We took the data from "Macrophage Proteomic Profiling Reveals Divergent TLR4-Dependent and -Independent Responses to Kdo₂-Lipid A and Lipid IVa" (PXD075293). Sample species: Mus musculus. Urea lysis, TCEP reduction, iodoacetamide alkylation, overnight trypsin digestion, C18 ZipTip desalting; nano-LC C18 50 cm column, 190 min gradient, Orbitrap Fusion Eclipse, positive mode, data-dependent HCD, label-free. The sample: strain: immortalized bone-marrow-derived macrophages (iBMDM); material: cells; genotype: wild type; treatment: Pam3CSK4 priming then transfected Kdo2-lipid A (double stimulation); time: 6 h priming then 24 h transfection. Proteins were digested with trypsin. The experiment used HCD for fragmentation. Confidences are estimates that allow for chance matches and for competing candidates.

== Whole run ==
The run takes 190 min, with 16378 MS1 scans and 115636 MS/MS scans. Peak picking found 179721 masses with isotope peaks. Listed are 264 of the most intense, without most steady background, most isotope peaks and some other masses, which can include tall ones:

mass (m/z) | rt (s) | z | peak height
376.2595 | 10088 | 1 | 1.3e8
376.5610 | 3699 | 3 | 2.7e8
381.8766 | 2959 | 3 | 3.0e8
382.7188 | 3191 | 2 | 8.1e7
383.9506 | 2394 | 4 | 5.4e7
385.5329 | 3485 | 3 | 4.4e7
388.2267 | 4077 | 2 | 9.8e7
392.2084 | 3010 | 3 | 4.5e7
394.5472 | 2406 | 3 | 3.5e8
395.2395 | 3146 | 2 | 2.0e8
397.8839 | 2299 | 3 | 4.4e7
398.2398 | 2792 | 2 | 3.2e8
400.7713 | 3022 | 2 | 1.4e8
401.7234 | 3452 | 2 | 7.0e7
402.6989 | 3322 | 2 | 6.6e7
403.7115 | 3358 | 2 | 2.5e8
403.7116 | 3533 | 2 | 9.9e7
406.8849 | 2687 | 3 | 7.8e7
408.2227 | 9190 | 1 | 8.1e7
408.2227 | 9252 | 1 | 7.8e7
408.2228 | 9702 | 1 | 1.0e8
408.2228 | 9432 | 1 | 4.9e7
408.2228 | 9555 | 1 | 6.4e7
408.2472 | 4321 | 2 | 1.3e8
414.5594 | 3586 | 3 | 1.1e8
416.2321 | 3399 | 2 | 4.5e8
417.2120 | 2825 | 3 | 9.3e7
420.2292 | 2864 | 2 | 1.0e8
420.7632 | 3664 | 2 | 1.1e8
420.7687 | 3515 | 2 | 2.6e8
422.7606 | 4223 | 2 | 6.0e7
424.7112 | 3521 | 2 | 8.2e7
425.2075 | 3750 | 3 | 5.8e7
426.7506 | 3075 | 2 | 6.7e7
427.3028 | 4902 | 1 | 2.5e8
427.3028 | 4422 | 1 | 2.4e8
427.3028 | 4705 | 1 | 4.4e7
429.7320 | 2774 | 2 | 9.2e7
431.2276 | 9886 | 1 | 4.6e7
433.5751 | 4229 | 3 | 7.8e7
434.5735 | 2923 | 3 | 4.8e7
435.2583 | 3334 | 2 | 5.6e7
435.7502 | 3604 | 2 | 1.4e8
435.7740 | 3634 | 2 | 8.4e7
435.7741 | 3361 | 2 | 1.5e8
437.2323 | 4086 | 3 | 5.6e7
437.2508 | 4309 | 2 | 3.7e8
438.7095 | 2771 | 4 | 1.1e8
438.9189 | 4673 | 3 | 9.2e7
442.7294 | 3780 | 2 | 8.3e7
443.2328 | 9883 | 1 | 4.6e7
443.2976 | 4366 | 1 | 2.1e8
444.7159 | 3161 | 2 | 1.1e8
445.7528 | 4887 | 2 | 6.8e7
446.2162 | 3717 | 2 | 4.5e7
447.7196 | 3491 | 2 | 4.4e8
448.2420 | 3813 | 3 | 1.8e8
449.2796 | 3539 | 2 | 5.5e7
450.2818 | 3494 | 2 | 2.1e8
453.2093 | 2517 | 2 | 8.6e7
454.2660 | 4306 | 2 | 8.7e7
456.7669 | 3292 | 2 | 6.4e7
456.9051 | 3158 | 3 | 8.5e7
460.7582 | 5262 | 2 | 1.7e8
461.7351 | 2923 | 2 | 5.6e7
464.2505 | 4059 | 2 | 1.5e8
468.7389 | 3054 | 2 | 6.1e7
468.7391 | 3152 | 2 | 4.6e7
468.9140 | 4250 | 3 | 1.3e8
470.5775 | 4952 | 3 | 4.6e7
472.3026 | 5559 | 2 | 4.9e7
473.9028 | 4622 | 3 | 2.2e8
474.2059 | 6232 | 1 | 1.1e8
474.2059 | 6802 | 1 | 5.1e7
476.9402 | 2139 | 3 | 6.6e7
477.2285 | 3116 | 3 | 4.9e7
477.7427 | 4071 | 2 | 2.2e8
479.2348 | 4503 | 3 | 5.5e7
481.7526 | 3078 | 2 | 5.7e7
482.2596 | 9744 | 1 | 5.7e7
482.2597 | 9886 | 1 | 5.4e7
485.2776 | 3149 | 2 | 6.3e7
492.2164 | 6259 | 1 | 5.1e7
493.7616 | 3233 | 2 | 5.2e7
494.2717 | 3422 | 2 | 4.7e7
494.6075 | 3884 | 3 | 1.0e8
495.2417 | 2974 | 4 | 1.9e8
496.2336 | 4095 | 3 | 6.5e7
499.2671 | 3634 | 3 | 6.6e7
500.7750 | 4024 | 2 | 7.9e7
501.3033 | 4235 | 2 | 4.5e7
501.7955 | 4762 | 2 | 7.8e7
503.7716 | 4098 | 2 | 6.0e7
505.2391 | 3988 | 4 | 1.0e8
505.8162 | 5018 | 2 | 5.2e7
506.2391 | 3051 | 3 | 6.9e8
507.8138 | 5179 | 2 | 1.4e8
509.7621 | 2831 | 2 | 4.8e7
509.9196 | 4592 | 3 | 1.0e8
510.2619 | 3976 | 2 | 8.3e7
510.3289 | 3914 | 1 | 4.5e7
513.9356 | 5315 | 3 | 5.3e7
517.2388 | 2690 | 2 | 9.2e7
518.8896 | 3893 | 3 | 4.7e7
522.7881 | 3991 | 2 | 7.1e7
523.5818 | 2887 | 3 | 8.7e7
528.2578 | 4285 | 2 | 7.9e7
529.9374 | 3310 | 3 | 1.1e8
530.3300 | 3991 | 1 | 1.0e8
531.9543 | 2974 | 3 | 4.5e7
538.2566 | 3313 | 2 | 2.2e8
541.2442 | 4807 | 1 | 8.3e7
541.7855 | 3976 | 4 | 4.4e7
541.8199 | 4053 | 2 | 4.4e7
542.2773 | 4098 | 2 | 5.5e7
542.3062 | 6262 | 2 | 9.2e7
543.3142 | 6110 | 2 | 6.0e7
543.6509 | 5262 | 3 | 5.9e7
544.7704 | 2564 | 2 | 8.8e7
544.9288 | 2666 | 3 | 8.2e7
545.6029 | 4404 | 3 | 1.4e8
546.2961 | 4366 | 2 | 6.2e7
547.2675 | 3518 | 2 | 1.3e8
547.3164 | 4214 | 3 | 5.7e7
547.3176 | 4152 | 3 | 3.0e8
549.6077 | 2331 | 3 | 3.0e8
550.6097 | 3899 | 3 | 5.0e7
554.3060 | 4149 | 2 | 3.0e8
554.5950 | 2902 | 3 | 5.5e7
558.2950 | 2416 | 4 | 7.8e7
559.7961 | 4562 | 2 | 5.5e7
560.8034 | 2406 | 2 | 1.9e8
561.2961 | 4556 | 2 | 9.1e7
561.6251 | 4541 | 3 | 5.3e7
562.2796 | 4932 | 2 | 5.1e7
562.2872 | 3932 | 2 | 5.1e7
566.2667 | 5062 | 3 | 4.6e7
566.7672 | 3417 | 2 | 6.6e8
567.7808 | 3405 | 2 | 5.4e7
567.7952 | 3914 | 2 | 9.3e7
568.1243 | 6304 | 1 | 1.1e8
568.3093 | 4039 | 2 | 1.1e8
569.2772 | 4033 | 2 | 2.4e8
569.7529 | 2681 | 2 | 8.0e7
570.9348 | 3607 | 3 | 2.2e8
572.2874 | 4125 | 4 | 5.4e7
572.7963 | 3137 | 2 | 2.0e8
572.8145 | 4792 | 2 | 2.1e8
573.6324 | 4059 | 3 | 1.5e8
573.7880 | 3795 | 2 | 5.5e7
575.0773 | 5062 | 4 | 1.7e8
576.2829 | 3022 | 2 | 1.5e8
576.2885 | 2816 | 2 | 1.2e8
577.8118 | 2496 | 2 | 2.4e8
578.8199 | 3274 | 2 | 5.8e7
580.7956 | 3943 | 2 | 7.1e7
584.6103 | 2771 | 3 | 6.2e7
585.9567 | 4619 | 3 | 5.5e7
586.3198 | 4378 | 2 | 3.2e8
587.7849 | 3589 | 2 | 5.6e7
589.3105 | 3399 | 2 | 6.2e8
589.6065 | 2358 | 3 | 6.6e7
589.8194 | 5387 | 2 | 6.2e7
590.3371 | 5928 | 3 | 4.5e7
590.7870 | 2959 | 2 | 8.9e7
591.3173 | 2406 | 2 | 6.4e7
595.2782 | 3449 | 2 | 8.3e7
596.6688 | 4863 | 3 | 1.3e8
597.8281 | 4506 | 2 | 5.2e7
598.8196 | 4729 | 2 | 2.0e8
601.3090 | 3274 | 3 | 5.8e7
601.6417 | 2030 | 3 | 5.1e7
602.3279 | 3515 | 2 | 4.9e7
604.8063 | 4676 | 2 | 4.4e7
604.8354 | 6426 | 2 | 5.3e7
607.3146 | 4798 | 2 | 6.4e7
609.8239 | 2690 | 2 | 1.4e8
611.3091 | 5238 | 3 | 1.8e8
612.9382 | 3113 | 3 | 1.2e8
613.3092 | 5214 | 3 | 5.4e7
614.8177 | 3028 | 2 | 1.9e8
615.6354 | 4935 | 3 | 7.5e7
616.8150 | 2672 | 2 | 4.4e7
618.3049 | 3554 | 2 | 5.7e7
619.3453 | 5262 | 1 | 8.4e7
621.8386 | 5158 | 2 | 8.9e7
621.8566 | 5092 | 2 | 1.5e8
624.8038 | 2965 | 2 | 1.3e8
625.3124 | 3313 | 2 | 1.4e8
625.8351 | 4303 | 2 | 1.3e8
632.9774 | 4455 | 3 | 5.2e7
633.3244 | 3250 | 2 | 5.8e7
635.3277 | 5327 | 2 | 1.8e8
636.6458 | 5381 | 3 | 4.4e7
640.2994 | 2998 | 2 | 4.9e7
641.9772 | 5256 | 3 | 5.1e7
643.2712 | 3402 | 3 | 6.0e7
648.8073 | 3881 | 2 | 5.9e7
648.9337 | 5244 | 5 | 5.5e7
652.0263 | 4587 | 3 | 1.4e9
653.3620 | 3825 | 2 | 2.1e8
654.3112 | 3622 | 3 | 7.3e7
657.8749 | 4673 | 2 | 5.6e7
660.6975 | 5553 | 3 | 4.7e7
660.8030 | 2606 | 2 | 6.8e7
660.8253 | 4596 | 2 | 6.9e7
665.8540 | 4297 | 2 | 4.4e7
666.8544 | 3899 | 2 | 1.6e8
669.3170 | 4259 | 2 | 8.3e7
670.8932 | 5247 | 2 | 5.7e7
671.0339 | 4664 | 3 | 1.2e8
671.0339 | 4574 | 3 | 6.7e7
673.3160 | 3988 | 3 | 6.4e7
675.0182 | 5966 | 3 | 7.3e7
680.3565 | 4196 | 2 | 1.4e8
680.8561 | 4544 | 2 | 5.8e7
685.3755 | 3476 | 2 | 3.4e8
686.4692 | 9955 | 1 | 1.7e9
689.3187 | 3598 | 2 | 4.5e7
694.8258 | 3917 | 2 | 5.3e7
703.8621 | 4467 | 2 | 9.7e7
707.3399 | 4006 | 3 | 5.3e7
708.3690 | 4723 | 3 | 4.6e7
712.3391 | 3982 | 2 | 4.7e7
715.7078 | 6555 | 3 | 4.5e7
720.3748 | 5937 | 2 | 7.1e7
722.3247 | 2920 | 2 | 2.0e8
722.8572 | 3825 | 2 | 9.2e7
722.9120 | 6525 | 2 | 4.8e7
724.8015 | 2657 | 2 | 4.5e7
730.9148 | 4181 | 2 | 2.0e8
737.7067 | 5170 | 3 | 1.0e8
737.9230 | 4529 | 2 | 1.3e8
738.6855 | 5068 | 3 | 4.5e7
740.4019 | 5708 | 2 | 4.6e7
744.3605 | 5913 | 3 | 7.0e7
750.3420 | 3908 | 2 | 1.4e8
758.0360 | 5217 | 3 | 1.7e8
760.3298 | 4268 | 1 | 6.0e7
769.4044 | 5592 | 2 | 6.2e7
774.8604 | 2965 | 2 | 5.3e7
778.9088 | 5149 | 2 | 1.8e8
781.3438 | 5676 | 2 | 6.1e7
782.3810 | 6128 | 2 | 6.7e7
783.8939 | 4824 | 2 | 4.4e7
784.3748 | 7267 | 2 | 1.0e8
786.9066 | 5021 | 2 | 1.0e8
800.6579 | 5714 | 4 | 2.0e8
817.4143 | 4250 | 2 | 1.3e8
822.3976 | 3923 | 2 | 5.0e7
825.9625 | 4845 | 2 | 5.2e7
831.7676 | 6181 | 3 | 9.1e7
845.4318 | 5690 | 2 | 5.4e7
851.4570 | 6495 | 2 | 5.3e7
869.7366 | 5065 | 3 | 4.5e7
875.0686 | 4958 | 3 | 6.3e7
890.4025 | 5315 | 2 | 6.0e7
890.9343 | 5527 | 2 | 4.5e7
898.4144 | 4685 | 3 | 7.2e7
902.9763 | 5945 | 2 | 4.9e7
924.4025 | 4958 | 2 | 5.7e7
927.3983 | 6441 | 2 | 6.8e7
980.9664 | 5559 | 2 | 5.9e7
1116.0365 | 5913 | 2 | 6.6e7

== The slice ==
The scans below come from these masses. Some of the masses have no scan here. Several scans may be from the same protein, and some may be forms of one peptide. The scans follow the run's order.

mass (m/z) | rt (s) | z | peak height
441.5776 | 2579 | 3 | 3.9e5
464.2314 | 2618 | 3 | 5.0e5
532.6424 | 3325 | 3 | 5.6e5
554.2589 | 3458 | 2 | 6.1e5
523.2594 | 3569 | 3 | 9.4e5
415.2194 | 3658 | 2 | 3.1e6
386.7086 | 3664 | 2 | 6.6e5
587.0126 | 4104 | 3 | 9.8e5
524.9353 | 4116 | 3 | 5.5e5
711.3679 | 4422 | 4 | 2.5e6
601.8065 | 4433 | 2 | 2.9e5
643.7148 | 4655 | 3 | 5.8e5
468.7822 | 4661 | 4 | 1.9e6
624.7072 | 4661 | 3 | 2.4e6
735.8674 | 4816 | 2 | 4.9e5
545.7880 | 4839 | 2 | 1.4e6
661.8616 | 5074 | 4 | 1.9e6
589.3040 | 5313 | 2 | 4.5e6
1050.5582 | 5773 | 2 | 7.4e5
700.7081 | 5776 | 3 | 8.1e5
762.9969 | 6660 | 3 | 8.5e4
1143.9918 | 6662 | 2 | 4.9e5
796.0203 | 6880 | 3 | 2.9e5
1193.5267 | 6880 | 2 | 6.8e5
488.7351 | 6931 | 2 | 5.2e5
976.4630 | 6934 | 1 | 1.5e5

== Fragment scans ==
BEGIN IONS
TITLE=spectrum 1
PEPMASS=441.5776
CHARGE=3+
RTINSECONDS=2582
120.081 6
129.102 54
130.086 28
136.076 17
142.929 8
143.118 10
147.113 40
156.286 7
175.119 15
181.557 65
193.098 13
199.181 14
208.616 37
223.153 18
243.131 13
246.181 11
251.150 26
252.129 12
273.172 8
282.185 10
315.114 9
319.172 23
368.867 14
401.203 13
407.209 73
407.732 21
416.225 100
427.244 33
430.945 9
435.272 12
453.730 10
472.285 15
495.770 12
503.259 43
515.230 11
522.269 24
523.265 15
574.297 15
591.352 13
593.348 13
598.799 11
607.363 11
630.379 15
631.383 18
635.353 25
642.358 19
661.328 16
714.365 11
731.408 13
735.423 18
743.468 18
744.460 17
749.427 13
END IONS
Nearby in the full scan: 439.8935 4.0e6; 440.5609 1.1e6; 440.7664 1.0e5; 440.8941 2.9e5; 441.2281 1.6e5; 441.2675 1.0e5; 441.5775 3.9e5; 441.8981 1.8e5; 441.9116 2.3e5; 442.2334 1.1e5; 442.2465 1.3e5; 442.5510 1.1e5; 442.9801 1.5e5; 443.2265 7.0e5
Peptide candidates:
* VQHILASASPSGR (confidence 0.99)
Source protein: Protein transport protein Sec31A (Sec31a, Q3UPL0)
Ions assigned: y_1 (175.119), y_4++ (208.616), y_5-H2O++ (243.131), y_5++ (252.129), y_3 (319.172), y_4 (416.225), internal HILA (435.272), y_5 (503.259), y_6 (574.297), b_5 (591.352), y_7 (661.328), y_8-H2O (714.365), b_7-H2O (731.408), b_7 (749.427)

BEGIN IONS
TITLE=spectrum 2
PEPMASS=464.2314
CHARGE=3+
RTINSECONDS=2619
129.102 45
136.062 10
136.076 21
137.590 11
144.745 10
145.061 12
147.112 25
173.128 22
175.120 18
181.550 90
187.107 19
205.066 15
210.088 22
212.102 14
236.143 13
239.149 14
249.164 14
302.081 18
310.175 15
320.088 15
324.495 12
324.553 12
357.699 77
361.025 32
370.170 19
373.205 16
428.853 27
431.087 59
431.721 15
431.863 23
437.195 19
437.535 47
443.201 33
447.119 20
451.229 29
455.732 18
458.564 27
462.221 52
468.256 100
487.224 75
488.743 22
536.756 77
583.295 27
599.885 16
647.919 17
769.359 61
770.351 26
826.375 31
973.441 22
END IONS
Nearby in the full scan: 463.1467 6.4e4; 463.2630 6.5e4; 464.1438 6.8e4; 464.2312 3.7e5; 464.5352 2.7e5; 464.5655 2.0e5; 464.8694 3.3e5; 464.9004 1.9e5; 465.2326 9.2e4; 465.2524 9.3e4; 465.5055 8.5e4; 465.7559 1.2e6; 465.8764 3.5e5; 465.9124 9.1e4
Peptide candidates:
* KQPNPGGELC[+57.0215]YK (confidence 0.99)
Source protein: Tubulin--tyrosine ligase-like protein 12 (Ttll12, Q3UDE2)
Ions assigned: y_1-H2O (129.102), imm(Y) (136.076), y_1 (147.112), internal PGG (212.102), b_2-H2O (239.149), y_2 (310.175), b_4-NH3 (451.229), y_8++ (462.221), b_4 (468.256), y_4 (583.295), y_6 (769.359), y_7 (826.375)

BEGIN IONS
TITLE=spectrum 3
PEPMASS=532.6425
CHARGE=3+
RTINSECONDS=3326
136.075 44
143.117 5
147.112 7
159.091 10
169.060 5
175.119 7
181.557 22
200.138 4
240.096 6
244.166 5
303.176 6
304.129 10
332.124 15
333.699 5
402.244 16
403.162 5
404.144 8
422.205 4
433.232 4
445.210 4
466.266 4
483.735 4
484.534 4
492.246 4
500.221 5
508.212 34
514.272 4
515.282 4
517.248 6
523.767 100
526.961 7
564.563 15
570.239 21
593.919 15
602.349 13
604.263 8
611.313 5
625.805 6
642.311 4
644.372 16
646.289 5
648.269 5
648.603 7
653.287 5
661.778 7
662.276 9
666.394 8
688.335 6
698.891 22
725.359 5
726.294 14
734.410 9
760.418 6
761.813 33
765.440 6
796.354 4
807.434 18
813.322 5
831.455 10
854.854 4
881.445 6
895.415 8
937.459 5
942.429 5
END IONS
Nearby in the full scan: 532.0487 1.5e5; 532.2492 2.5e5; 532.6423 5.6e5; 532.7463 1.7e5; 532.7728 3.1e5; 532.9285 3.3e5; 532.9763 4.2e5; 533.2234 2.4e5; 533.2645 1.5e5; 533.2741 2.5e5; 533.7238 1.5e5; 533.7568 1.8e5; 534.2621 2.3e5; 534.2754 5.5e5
Peptide candidates:
* KAPGVAAAVAEDAGLKK (confidence 0.90)
Source protein: DCN1-like protein 5 (Dcun1d5, Q9CXV9)
Ions assigned: y_1 (147.112), b_2 (200.138), b_8++ (333.699), y_15+++ (466.266), prec-NH3+++ (526.961), b_8 (666.394), y_15++ (698.891), y_16++ (734.410), y_7 (760.418), y_8 (831.455)

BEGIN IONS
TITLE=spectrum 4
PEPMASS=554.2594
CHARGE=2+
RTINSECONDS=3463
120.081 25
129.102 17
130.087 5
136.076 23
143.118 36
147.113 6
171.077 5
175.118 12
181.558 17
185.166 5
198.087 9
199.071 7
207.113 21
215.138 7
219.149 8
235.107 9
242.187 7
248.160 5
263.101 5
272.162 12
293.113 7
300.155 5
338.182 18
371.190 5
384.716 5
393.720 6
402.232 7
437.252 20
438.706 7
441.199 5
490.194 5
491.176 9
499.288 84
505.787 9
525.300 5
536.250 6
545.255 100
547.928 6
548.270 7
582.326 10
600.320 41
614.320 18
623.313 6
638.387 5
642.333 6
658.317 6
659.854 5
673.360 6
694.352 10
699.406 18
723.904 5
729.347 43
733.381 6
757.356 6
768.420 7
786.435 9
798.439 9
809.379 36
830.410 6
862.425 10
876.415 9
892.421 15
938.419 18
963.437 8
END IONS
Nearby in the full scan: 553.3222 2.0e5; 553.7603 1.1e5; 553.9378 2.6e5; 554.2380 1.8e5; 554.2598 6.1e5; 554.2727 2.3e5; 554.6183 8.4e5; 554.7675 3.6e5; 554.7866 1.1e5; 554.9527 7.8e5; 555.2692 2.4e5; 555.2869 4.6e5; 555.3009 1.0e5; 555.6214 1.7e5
Peptide candidates:
* QSYEYVYR (confidence 0.99)
Source protein: Acetoacetyl-CoA synthetase (Aacs, Q9D2R0)
Ions assigned: imm(Y) (136.076), y_1 (175.118), b_2-H2O (198.087), b_2-NH3 (199.071), y_2 (338.182), y_3 (437.252), b_4-H2O (490.194), b_4-NH3 (491.176), prec-H2O++ (545.255), y_4 (600.320), y_5 (729.347), y_6 (892.421)

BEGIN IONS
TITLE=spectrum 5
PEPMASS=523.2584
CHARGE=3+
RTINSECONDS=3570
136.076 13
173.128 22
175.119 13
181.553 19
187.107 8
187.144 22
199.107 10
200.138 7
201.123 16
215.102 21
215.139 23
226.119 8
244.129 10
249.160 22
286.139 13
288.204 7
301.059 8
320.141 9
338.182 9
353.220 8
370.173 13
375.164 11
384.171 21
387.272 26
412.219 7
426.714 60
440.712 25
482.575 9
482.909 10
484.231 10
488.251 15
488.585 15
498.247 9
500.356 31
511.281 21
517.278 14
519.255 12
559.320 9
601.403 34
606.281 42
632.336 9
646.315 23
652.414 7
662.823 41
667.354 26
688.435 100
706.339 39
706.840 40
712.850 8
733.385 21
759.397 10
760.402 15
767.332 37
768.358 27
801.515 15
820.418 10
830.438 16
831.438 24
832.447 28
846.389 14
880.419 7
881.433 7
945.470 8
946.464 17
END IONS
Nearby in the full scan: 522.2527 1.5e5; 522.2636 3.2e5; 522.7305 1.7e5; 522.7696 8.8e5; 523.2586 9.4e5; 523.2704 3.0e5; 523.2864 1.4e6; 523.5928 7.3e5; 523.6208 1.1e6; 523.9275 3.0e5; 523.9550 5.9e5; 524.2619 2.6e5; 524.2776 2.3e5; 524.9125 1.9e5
Peptide candidates: no confident match

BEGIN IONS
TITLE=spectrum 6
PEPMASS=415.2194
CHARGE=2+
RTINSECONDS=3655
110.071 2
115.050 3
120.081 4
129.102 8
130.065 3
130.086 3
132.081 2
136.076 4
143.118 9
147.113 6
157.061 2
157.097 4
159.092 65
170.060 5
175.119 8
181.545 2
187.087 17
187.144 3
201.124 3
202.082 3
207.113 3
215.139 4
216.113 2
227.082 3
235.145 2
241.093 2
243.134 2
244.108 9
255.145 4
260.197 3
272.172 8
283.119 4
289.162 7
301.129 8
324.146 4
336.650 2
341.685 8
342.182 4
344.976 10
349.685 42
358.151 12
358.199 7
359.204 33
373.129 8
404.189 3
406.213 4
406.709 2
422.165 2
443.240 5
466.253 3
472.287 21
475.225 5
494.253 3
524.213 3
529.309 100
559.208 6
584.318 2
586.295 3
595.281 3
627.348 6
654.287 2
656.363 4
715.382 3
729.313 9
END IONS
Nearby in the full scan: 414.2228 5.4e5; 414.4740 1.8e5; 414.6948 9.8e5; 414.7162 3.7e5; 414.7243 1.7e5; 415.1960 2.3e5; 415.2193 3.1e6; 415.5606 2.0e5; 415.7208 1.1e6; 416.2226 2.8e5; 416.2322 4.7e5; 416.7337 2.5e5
Peptide candidates:
* GGWGISPR (confidence 0.99)
Source protein: Serine/threonine-protein phosphatase 2A catalytic subunit alpha isoform (Ppp2ca, P63330) (or a close relative)
Ions assigned: b_2 (115.050), imm(W) (159.092), y_1 (175.119), internal IS (201.124), internal GW-CO (216.113), internal GW (244.108), y_2-NH3 (255.145), y_2 (272.172), b_3-H2O (283.119), b_3 (301.129), y_6-NH3++ (349.685), b_4 (358.151), y_6++ (358.199), y_3 (359.204), prec-H2O++ (406.213), prec-NH3++ (406.709), y_4 (472.287), y_5 (529.309), y_6 (715.382)

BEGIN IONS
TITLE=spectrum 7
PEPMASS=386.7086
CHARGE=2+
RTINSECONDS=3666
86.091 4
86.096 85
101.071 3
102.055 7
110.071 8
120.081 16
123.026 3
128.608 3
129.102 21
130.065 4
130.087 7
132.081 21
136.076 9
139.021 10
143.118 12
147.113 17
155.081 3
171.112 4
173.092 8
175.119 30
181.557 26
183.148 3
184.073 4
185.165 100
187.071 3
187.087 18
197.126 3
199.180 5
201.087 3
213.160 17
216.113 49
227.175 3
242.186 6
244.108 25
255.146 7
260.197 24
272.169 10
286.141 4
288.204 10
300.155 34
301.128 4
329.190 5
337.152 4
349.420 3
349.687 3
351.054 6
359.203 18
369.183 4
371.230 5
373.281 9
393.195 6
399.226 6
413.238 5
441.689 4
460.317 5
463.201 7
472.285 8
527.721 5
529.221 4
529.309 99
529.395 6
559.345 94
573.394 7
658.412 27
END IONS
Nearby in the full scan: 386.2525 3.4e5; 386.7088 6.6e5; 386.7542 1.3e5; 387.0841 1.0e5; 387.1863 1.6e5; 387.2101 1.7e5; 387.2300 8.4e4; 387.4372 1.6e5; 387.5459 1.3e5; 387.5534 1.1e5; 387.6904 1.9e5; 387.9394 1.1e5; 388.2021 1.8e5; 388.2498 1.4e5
Relative to scan 6, the neutral mass is about 57.02 Da lighter. The peaks in common include that scan's y_1, y_2, y_3, y_4 and y_5. Shifted by that mass: scan 6's b_3 to 244.108 (b_2 here), b_4 to 301.128 (b_3 here).
Peptide candidates:
* GWGISPR (confidence 0.95)
Source protein: Serine/threonine-protein phosphatase 2A catalytic subunit alpha isoform (Ppp2ca, P63330) (or a close relative)
Ions assigned: imm(L/I) (86.096), y_1 (175.119), a_2 (216.113), b_2 (244.108), y_2-NH3 (255.146), y_2 (272.169), b_3 (301.128), y_6-NH3++ (349.687), y_3 (359.203), y_4 (472.285), y_5 (529.309)

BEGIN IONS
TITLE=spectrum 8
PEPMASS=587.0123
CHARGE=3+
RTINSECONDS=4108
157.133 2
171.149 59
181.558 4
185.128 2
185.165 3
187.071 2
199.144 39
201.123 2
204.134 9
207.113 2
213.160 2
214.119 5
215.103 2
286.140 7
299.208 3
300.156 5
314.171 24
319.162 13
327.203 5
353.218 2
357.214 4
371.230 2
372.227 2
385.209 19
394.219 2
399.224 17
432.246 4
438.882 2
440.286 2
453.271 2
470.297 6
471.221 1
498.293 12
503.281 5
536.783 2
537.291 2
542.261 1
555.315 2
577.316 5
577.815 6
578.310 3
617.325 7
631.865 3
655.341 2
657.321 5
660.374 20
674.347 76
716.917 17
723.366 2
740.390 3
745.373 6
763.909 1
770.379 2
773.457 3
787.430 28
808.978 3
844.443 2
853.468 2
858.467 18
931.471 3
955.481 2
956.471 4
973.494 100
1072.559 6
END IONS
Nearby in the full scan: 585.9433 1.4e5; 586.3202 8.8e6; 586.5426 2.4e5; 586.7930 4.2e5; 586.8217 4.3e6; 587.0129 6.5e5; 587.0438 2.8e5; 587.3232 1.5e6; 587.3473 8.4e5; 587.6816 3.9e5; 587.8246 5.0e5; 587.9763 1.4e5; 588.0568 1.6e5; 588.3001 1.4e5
Peptide candidates:
* AAAILGGVDQIHIKPGAK (confidence 0.80)
Source protein: rRNA 2'-O-methyltransferase fibrillarin (Fbl, P35550), if the peptide is right
Ions assigned: y_2-NH3 (201.123), b_3 (214.119), a_4 (299.208), b_4 (327.203), y_4 (372.227), b_5 (440.286), y_12++ (631.865), y_13++ (660.374), y_14++ (716.917), y_15++ (773.457), y_16++ (808.978)

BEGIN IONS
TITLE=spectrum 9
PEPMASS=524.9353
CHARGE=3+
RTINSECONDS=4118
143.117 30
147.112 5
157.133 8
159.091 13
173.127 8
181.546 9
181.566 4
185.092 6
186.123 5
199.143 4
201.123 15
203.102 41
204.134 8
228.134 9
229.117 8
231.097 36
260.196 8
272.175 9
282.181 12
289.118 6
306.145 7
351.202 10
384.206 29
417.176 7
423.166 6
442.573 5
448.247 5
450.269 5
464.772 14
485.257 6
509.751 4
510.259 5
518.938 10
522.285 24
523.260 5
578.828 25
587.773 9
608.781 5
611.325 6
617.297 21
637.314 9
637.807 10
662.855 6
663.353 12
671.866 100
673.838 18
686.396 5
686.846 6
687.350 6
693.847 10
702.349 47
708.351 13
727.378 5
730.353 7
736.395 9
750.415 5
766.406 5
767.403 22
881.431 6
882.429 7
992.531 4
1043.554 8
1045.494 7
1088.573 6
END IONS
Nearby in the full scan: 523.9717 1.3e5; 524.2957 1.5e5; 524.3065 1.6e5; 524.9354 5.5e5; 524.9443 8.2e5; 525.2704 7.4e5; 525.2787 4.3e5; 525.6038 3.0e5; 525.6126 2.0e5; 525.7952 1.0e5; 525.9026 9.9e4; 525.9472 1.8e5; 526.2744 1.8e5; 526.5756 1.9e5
Peptide candidates:
* LSVVEYDPGTHDLK (confidence 0.99)
Source protein: Cleavage and polyadenylation specificity factor subunit 1 (Cpsf1, Q9EPU4)
Ions assigned: y_1 (147.112), a_2 (173.127), b_2 (201.123), y_2 (260.196), b_3-H2O (282.181), y_7++ (384.206), y_10++ (587.773), y_12++ (686.846), y_12++ isotope (687.350), y_13++ (730.353), y_7 (767.403), y_8 (882.429), y_9 (1045.494)

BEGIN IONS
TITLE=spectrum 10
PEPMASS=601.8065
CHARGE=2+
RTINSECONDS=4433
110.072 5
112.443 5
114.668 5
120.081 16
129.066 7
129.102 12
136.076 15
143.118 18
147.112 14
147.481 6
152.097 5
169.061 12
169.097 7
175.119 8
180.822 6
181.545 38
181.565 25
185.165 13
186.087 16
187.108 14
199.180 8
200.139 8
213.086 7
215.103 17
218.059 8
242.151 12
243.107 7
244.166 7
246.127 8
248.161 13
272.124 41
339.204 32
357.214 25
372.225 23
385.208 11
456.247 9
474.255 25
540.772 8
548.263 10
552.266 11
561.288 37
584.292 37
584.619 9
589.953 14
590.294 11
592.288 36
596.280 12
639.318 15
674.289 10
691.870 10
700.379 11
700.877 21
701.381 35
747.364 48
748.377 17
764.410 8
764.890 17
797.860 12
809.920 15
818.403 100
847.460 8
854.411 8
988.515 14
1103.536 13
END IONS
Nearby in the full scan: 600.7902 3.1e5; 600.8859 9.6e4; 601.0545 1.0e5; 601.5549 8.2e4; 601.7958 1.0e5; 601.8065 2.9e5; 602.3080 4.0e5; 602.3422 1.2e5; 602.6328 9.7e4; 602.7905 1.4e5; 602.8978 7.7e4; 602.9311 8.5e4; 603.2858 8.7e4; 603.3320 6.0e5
Peptide candidates:
* VDGIAWSPETK (confidence 0.99)
Source protein: Nucleoporin Nup37 (Nup37, Q9CWU9)
Ions assigned: y_1-H2O (129.102), y_1 (147.112), a_2 (187.108), b_2 (215.103), internal GIA (242.151), y_2 (248.161), b_3 (272.124), a_4 (357.214), b_4 (385.208), b_5 (456.247), y_4 (474.255), y_10++ (552.266), y_5 (561.288), y_6 (747.364), y_7 (818.403), y_9 (988.515), y_10 (1103.536)

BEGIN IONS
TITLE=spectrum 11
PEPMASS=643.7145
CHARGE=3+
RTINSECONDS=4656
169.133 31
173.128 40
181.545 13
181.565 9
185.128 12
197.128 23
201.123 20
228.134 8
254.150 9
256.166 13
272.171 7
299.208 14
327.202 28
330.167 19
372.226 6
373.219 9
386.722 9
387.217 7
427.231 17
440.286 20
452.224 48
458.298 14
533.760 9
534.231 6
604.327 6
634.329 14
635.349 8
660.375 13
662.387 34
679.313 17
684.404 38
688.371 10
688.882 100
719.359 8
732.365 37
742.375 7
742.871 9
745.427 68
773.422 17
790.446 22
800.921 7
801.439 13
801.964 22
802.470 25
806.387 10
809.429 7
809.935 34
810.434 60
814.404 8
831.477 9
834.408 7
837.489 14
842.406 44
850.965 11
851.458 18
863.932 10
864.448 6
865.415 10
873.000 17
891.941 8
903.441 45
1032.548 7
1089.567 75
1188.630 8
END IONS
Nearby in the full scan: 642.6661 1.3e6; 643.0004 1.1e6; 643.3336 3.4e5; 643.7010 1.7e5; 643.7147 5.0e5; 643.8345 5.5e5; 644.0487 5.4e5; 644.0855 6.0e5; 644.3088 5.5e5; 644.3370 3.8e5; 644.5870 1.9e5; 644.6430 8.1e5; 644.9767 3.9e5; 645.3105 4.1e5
Peptide candidates:
* LAAAILGGVDQIHIK[+57.0215]PGAK (confidence 0.15)
* LAAAILGGVDQIH[+57.0215]IKPGAK (confidence 0.15)
These differ only in where the modification sits.
Source protein: rRNA 2'-O-methyltransferase fibrillarin (Fbl, P35550), if the peptide is right
Ions assigned for the leading candidate: b_2 (185.128), y_2-NH3 (201.123), internal LGG (228.134), b_3 (256.166), a_4 (299.208), b_4 (327.202), y_4 (372.226), b_5 (440.286), y_12++ (660.375), y_13++ (688.882), y_14++ (745.427), y_7-NH3 (790.446), y_15++ (801.964), y_15++ isotope (802.470), y_16++ (837.489), y_17++ (873.000)

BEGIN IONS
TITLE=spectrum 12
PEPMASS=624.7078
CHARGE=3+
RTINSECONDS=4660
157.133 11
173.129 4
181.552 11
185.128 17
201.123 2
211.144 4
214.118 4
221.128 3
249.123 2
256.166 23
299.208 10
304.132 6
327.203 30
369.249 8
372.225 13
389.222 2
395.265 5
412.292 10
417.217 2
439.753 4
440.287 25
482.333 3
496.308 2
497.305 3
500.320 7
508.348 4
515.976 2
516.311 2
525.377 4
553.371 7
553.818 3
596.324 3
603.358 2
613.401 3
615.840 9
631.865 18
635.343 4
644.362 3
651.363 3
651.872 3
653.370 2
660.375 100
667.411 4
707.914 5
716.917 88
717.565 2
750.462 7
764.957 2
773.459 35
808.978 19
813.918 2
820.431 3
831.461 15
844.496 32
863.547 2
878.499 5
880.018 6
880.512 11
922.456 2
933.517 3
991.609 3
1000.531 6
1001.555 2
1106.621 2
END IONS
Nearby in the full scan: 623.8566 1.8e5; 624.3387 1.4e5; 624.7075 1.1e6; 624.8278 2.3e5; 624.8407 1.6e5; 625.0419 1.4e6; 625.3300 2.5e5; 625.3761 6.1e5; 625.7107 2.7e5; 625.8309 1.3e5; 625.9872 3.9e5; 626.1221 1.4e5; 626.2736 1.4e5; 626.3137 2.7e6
Peptide candidates:
* LAAAILGGVDQIHIKPGAK (confidence 0.99)
Source protein: rRNA 2'-O-methyltransferase fibrillarin (Fbl, P35550)
Ions assigned: a_2 (157.133), b_2 (185.128), y_2-NH3 (201.123), internal AAA (214.118), b_3 (256.166), a_4 (299.208), b_4 (327.203), internal AAIL (369.249), y_4 (372.225), a_5 (412.292), b_5 (440.287), y_9++ (496.308), y_5 (500.320), a_6 (525.377), b_6 (553.371), y_10++ (553.818), y_11++ (603.358), y_6 (613.401), y_12++ (631.865), y_13++ (660.375), b_8 (667.411), y_14-H2O++ (707.914), y_14++ (716.917), y_7 (750.462), y_15++ (773.459), y_16++ (808.978), y_17++ (844.496), y_8 (863.547), y_18++ (880.018), y_18++ isotope (880.512), y_9 (991.609)

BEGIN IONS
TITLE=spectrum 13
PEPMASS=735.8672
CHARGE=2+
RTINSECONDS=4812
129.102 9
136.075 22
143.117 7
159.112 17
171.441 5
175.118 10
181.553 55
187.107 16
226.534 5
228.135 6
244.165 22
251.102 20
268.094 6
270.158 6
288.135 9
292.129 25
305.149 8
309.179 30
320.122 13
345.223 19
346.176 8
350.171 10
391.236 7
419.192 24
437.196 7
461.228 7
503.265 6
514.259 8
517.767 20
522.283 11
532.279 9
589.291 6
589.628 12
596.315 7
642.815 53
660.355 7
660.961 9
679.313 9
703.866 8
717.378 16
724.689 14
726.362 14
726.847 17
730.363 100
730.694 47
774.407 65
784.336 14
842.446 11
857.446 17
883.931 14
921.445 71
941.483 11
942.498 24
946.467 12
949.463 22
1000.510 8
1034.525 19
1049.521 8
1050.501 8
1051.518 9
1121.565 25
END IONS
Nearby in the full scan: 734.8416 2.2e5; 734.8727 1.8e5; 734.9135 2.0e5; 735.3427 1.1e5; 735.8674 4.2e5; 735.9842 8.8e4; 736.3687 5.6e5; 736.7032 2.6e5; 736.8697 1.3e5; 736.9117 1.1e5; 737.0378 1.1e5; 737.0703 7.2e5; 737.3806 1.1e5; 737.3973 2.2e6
Peptide candidates:
* SVYSIM[+15.9949]GGSIDGLR (confidence 0.99)
Source protein: Protein transport protein Sec31A (Sec31a, Q3UPL0)
Ions assigned: imm(Y) (136.075), a_2 (159.112), y_1 (175.118), b_2 (187.107), internal YS (251.102), y_3 (345.223), b_3 (350.171), b_4-H2O (419.192), b_4 (437.196), y_9++ (461.228), y_10++ (517.767), b_5-H2O (532.279), y_12++ (642.815), y_6 (660.355), b_6-H2O (679.313), prec-CH4SO++ (703.866), y_7 (717.378), prec-H2O++ (726.847), y_8 (774.407), y_9-CH4SO (857.446), y_9 (921.445), y_10 (1034.525), y_11 (1121.565)

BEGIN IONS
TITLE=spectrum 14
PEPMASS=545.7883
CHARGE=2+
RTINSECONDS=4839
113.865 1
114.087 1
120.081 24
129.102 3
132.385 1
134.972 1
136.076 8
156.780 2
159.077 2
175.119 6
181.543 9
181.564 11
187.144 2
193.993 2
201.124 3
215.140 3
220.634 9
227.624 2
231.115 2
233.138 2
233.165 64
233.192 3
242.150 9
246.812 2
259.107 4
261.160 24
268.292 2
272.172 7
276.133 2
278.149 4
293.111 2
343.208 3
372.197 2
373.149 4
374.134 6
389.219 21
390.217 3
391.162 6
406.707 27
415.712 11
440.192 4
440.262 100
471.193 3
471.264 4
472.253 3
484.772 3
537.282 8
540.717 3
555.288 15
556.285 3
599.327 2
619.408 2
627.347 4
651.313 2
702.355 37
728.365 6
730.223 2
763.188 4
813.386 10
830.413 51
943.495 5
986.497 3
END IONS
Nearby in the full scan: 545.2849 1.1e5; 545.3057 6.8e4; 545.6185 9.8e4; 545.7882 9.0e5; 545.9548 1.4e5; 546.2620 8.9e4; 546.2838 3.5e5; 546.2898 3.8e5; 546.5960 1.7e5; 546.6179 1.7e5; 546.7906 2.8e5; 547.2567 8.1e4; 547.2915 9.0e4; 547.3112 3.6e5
Peptide candidates:
* FLQFDPAPR (confidence 0.99)
Source protein: Serine/threonine-protein phosphatase 2A catalytic subunit alpha isoform (Ppp2ca, P63330) (or a close relative)
Ions assigned: imm(F) (120.081), y_1 (175.119), y_4++ (220.634), a_2 (233.165), internal LQ (242.150), b_2 (261.160), y_2 (272.172), internal QF (276.133), y_5++ (278.149), y_3 (343.208), b_3 (389.219), internal QFD (391.162), y_7-H2O++ (406.707), y_7++ (415.712), y_4 (440.262), y_8++ (472.253), y_5 (555.288), b_5 (651.313), y_6 (702.355), y_7-NH3 (813.386), y_7 (830.413), y_8 (943.495)

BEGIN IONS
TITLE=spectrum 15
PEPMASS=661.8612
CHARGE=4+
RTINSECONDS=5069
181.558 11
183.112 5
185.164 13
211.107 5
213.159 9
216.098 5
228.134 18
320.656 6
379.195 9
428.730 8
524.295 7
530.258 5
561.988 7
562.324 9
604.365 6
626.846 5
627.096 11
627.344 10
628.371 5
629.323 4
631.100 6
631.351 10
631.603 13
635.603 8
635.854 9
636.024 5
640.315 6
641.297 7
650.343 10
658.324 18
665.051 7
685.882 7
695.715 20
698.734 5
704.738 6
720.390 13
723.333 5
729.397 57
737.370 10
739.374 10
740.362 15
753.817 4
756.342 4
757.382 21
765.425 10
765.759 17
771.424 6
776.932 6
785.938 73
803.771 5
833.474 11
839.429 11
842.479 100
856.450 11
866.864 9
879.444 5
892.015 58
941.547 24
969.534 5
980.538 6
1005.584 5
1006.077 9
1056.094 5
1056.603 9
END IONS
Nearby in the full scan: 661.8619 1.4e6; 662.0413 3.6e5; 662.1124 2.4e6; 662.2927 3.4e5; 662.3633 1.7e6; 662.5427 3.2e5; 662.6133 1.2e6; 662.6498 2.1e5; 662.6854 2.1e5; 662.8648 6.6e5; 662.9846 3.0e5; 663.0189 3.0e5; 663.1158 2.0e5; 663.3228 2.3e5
Peptide candidates: none found

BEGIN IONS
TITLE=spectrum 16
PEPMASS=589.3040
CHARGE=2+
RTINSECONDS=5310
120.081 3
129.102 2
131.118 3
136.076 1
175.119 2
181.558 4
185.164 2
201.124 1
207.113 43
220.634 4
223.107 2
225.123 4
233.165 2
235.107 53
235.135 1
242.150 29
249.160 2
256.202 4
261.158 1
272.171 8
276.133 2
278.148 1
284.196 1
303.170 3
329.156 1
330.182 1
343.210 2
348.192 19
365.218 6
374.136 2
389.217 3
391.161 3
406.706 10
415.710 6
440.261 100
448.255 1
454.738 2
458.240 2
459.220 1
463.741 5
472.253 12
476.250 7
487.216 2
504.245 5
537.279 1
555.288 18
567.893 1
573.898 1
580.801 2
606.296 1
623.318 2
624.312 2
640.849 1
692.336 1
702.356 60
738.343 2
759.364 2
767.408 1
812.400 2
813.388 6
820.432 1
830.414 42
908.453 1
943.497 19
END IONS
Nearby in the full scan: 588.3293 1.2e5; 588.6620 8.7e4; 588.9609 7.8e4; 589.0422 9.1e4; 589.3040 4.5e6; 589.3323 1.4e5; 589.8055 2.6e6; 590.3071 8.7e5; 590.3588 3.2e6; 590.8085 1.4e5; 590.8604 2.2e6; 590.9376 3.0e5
Relative to scan 14, this peptide measures about 87.03 Da heavier. Shared peaks include that scan's y_4, y_5, y_5++, y_6, y_7, y_7++, y_8 and y_8++. Moved by the same mass: that scan's b_2 to 348.192 (b_3 here), b_3 to 476.250 (b_4 here), b_5 to 738.343 (b_6 here).
Peptide candidates:
* SFLQFDPAPR (confidence 0.99)
Source protein: Serine/threonine-protein phosphatase 2A catalytic subunit alpha isoform (Ppp2ca, P63330) (or a close relative)
Ions assigned: imm(F) (120.081), y_1 (175.119), a_2 (207.113), internal FL-CO (233.165), b_2 (235.107), internal LQ (242.150), internal FL (261.158), y_2 (272.171), internal QF (276.133), y_5++ (278.148), b_3-H2O (330.182), y_3 (343.210), b_3 (348.192), internal FLQ (389.217), internal QFD (391.161), y_7-H2O++ (406.706), y_7++ (415.710), y_4 (440.261), a_4 (448.255), b_4-H2O (458.240), b_4-NH3 (459.220), y_8-NH3++ (463.741), y_8++ (472.253), b_4 (476.250), internal LQFD (504.245), y_5-H2O (537.279), y_5 (555.288), b_5-NH3 (606.296), b_5 (623.318), y_6 (702.356), b_6 (738.343), y_7-H2O (812.400), y_7-NH3 (813.388), y_7 (830.414), y_8 (943.497)

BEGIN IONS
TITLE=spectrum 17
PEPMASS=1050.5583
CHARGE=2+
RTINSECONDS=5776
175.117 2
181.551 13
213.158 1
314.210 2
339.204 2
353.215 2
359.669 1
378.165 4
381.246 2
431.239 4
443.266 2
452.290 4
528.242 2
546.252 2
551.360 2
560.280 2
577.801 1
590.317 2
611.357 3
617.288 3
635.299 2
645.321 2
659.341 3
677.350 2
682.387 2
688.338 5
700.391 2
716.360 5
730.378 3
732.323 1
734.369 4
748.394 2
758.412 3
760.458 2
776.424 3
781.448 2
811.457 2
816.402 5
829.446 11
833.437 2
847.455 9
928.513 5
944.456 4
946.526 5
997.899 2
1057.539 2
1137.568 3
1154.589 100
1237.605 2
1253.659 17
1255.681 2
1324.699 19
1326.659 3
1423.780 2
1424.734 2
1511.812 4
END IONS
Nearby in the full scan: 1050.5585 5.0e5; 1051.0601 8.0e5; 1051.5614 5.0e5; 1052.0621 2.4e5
Peptide candidates:
* LVTFESVAVPLQQGAEQQR (confidence 0.99)
Source protein: Protein transport protein Sec31A (Sec31a, Q3UPL0)
Ions assigned: y_1 (175.117), b_2 (213.158), b_3 (314.210), internal PLQ (339.204), internal TFE (378.165), y_3 (431.239), b_4-H2O (443.266), y_4 (560.280), y_10++ (577.801), b_5 (590.317), b_6-H2O (659.341), b_6 (677.350), y_6 (688.338), b_7-H2O (758.412), b_7 (776.424), y_7 (816.402), b_8-H2O (829.446), b_8 (847.455), b_9-H2O (928.513), y_8 (944.456), b_9 (946.526), y_9 (1057.539), y_10-NH3 (1137.568), y_10 (1154.589), y_11 (1253.659), y_12 (1324.699), y_13 (1423.780)

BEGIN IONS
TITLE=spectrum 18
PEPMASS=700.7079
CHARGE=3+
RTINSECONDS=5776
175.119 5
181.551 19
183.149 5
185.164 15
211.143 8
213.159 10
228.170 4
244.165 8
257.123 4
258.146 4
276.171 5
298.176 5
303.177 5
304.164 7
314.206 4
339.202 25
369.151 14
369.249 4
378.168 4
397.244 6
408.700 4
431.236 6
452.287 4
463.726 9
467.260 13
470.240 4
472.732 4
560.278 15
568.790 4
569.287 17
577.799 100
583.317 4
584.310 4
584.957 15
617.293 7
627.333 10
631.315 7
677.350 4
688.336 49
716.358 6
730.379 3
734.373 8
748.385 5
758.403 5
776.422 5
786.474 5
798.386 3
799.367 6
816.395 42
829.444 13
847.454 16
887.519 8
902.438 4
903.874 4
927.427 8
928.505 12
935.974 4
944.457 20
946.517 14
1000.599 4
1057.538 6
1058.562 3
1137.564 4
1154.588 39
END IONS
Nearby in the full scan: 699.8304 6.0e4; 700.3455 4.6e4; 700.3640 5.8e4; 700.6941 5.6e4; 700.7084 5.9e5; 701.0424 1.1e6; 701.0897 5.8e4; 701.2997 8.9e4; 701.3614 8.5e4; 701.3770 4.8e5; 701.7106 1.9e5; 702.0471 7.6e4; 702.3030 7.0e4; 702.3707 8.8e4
Same neutral mass as scan 17, in a different charge state and at about the same time. The peaks in common include scan 17's y_3, y_4, y_6, y_7, y_8, y_9, y_10 and y_10++.
Peptide candidates:
* LVTFESVAVPLQQGAEQQR (confidence 0.99)
Source protein: Protein transport protein Sec31A (Sec31a, Q3UPL0)
Ions assigned: y_1 (175.119), internal PL-CO (183.149), a_2 (185.164), internal PL (211.143), b_2 (213.159), internal QQ (257.123), internal SVA (258.146), y_2 (303.177), b_3 (314.206), internal PLQ (339.202), internal TFE (378.168), y_7++ (408.700), y_3 (431.236), y_8-H2O++ (463.726), internal PLQQ (467.260), y_8++ (472.732), y_4 (560.278), y_10-H2O++ (568.790), y_10-NH3++ (569.287), y_10++ (577.799), y_11++ (627.333), y_5 (631.315), b_6 (677.350), y_6 (688.336), b_7-H2O (758.403), b_7 (776.422), y_7-H2O (798.386), y_7-NH3 (799.367), y_7 (816.395), b_8-H2O (829.444), b_8 (847.454), y_8-NH3 (927.427), b_9-H2O (928.505), y_17-NH3++ (935.974), y_8 (944.457), b_9 (946.517), y_9 (1057.538), y_10-NH3 (1137.564), y_10 (1154.588)

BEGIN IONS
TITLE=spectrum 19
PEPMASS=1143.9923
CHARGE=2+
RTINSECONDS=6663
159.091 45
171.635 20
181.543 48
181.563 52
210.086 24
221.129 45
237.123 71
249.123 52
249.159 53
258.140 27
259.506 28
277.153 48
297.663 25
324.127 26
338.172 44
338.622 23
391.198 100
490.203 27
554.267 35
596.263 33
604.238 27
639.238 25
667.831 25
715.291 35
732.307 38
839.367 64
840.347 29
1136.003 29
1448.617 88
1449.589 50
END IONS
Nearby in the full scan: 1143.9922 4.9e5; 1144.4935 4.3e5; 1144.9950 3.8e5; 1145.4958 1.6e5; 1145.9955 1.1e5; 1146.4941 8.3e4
Peptide candidates:
* YINYYDM[+15.9949]NAANVGWNGSTFA (confidence 0.90)
Source protein: Macrophage migration inhibitory factor (Mif, P34884)
Ions assigned: imm(W) (159.091), internal TF-CO (221.129), y_2 (237.123), internal TF (249.123), a_2 (249.159), b_2 (277.153), y_3 (338.172), b_3 (391.198), b_4 (554.267), y_6 (596.263), y_8 (839.367), b_12 (1448.617)

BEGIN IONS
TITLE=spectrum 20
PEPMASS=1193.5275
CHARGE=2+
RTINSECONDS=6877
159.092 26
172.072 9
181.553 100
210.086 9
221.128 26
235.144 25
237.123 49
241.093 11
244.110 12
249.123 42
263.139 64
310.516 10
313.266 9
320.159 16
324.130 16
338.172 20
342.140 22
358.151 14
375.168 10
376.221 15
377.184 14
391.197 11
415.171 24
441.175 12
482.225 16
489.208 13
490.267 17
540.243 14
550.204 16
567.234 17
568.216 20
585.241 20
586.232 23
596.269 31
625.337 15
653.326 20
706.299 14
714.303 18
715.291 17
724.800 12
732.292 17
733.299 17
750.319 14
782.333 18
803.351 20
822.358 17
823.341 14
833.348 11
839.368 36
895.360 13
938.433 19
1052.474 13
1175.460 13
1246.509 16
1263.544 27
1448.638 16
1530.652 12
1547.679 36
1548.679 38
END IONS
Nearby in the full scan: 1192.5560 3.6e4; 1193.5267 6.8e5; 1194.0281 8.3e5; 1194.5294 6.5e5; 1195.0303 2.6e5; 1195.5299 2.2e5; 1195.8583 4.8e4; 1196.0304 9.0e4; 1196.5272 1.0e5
Against scan 19, this peptide measures about 99.07 Da heavier. The peaks in common include scan 19's y_2, y_3, y_6 and y_8. Moved by the same mass: that scan's b_2 to 376.221 (b_3 here), b_3 to 490.267 (b_4 here), b_4 to 653.326 (b_5 here), b_12 to 1547.679 (b_13 here).
Peptide candidates:
* VYINYYDM[+15.9949]NAANVGWNGSTFA (confidence 0.99)
Source protein: Macrophage migration inhibitory factor (Mif, P34884)
Ions assigned: imm(W) (159.092), internal NG (172.072), internal TF-CO (221.128), a_2 (235.144), y_2 (237.123), internal GW (244.110), internal TF (249.123), b_2 (263.139), y_3-H2O (320.159), y_3 (338.172), internal GWN (358.151), b_3 (376.221), internal YIN (391.197), internal GWNG (415.171), internal NYY (441.175), y_5 (482.225), b_4 (490.267), y_6 (596.269), a_5 (625.337), b_5 (653.326), y_7 (782.333), y_8-NH3 (822.358), y_8 (839.368), y_9 (938.433), y_10 (1052.474), b_9-NH3 (1175.460), b_10-NH3 (1246.509), b_10 (1263.544), b_12 (1448.638), b_13-NH3 (1530.652), b_13 (1547.679), b_13 isotope (1548.679)

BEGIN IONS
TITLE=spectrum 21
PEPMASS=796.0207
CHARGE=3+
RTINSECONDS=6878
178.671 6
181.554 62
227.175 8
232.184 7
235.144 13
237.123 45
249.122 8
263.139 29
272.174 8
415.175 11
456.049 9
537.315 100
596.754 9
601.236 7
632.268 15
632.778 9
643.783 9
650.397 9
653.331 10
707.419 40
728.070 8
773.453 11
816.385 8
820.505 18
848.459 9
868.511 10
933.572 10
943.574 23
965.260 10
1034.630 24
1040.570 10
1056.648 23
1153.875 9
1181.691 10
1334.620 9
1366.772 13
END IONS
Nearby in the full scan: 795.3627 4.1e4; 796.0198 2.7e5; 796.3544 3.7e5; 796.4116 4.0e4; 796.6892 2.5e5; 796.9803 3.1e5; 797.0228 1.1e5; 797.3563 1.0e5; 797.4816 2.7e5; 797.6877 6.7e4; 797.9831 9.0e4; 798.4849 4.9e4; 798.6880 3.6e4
Same neutral mass as scan 20, at another charge and at about the same time. Shared peaks include scan 20's b_2, b_5 and y_2.
Peptide candidates:
* VYINYYDM[+15.9949]NAANVGWNGSTFA (confidence 0.60)
Source protein: Macrophage migration inhibitory factor (Mif, P34884), if the peptide is right
Ions assigned: a_2 (235.144), y_2 (237.123), b_2 (263.139), b_5 (653.331), b_6 (816.385)
Probable second peptide in the scan: LLGQFTLIGIPPAPR, charge 2, m/z 796.98; its peaks: b_2 (227.175), y_2 (272.174), y_5 (537.315), y_6 (650.397), y_7 (707.419), b_7 (773.453), y_8 (820.505), y_10 (1034.630), b_10 (1056.648)

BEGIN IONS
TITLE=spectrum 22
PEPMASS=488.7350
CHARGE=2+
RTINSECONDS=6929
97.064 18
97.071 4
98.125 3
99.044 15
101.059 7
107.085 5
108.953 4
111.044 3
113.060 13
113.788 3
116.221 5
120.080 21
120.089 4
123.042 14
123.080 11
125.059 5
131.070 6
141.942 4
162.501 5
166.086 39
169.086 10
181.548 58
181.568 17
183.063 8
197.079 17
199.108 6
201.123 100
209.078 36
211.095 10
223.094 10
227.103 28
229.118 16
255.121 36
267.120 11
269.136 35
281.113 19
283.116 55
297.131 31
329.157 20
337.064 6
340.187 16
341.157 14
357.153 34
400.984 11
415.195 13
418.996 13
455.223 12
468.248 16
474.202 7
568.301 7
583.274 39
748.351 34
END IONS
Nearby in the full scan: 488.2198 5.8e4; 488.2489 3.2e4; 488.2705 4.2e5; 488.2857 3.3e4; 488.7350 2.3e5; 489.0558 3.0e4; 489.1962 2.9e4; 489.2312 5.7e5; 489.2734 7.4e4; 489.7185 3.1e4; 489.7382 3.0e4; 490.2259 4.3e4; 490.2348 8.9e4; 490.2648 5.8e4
Peptide candidates:
* DIPELQDF (confidence 0.98)
Source protein: Acetoacetyl-CoA synthetase (Aacs, Q9D2R0)
Ions assigned: imm(F) (120.080), y_1 (166.086), a_2 (201.123), b_2 (229.118), y_2 (281.113), internal IPE (340.187), internal PELQ (468.248), b_5 (568.301), internal PELQD (583.274), y_6 (748.351)

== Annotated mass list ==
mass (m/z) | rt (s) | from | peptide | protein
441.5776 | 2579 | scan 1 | VQHILASASPSGR | Sec31a
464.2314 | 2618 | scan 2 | KQPNPGGELC[+57.0215]YK | Ttll12
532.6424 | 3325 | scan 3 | KAPGVAAAVAEDAGLKK | Dcun1d5
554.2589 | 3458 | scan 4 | QSYEYVYR | Aacs
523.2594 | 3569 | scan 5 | unknown | -
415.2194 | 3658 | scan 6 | GGWGISPR | Ppp2ca (or a close relative)
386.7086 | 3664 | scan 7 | GWGISPR | Ppp2ca (or a close relative)
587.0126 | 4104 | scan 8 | AAAILGGVDQIHIKPGAK (uncertain) | Fbl, if the peptide is right
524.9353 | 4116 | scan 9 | LSVVEYDPGTHDLK | Cpsf1
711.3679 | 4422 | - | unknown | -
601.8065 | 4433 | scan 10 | VDGIAWSPETK | Nup37
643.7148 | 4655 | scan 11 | LAAAILGGVDQIHIK[+57.0215]PGAK (only a guess) | Fbl, if the peptide is right
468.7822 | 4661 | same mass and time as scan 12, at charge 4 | LAAAILGGVDQIHIKPGAK | Fbl
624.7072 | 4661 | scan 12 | LAAAILGGVDQIHIKPGAK | Fbl
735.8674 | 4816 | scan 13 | SVYSIM[+15.9949]GGSIDGLR | Sec31a
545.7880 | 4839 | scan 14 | FLQFDPAPR | Ppp2ca (or a close relative)
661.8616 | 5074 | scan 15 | unknown | -
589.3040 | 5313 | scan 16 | SFLQFDPAPR | Ppp2ca (or a close relative)
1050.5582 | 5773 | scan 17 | LVTFESVAVPLQQGAEQQR | Sec31a
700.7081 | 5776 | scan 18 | LVTFESVAVPLQQGAEQQR | Sec31a
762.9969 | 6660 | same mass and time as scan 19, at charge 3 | YINYYDM[+15.9949]NAANVGWNGSTFA | Mif
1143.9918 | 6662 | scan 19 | YINYYDM[+15.9949]NAANVGWNGSTFA | Mif
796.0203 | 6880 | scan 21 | VYINYYDM[+15.9949]NAANVGWNGSTFA (uncertain) | Mif, if the peptide is right
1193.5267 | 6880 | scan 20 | VYINYYDM[+15.9949]NAANVGWNGSTFA | Mif
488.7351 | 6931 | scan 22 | DIPELQDF | Aacs
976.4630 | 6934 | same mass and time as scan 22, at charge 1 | DIPELQDF | Aacs

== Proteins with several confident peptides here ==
- Scans 1, 13, 17 and 18: 3 peptides of Protein transport protein Sec31A (Sec31a, Q3UPL0). These scans cover residues 180-192, 329-342 and 404-422 of its 1230 residues.
- Scans 4 and 22: 2 peptides of Acetoacetyl-CoA synthetase (Aacs, Q9D2R0). These scans cover residues 417-424 and 665-672 of its 672 residues.
- Scans 6, 7, 14 and 16: 4 peptides of Serine/threonine-protein phosphatase 2A catalytic subunit alpha isoform (Ppp2ca, P63330). These scans cover residues 207-214 and 285-294 of its 309 residues. Each could also come from a close relative.
- Scans 19 and 20: 2 peptides of Macrophage migration inhibitory factor (Mif, P34884). These scans cover residues 95-115 of its 115 residues. Scan 21 may belong here too.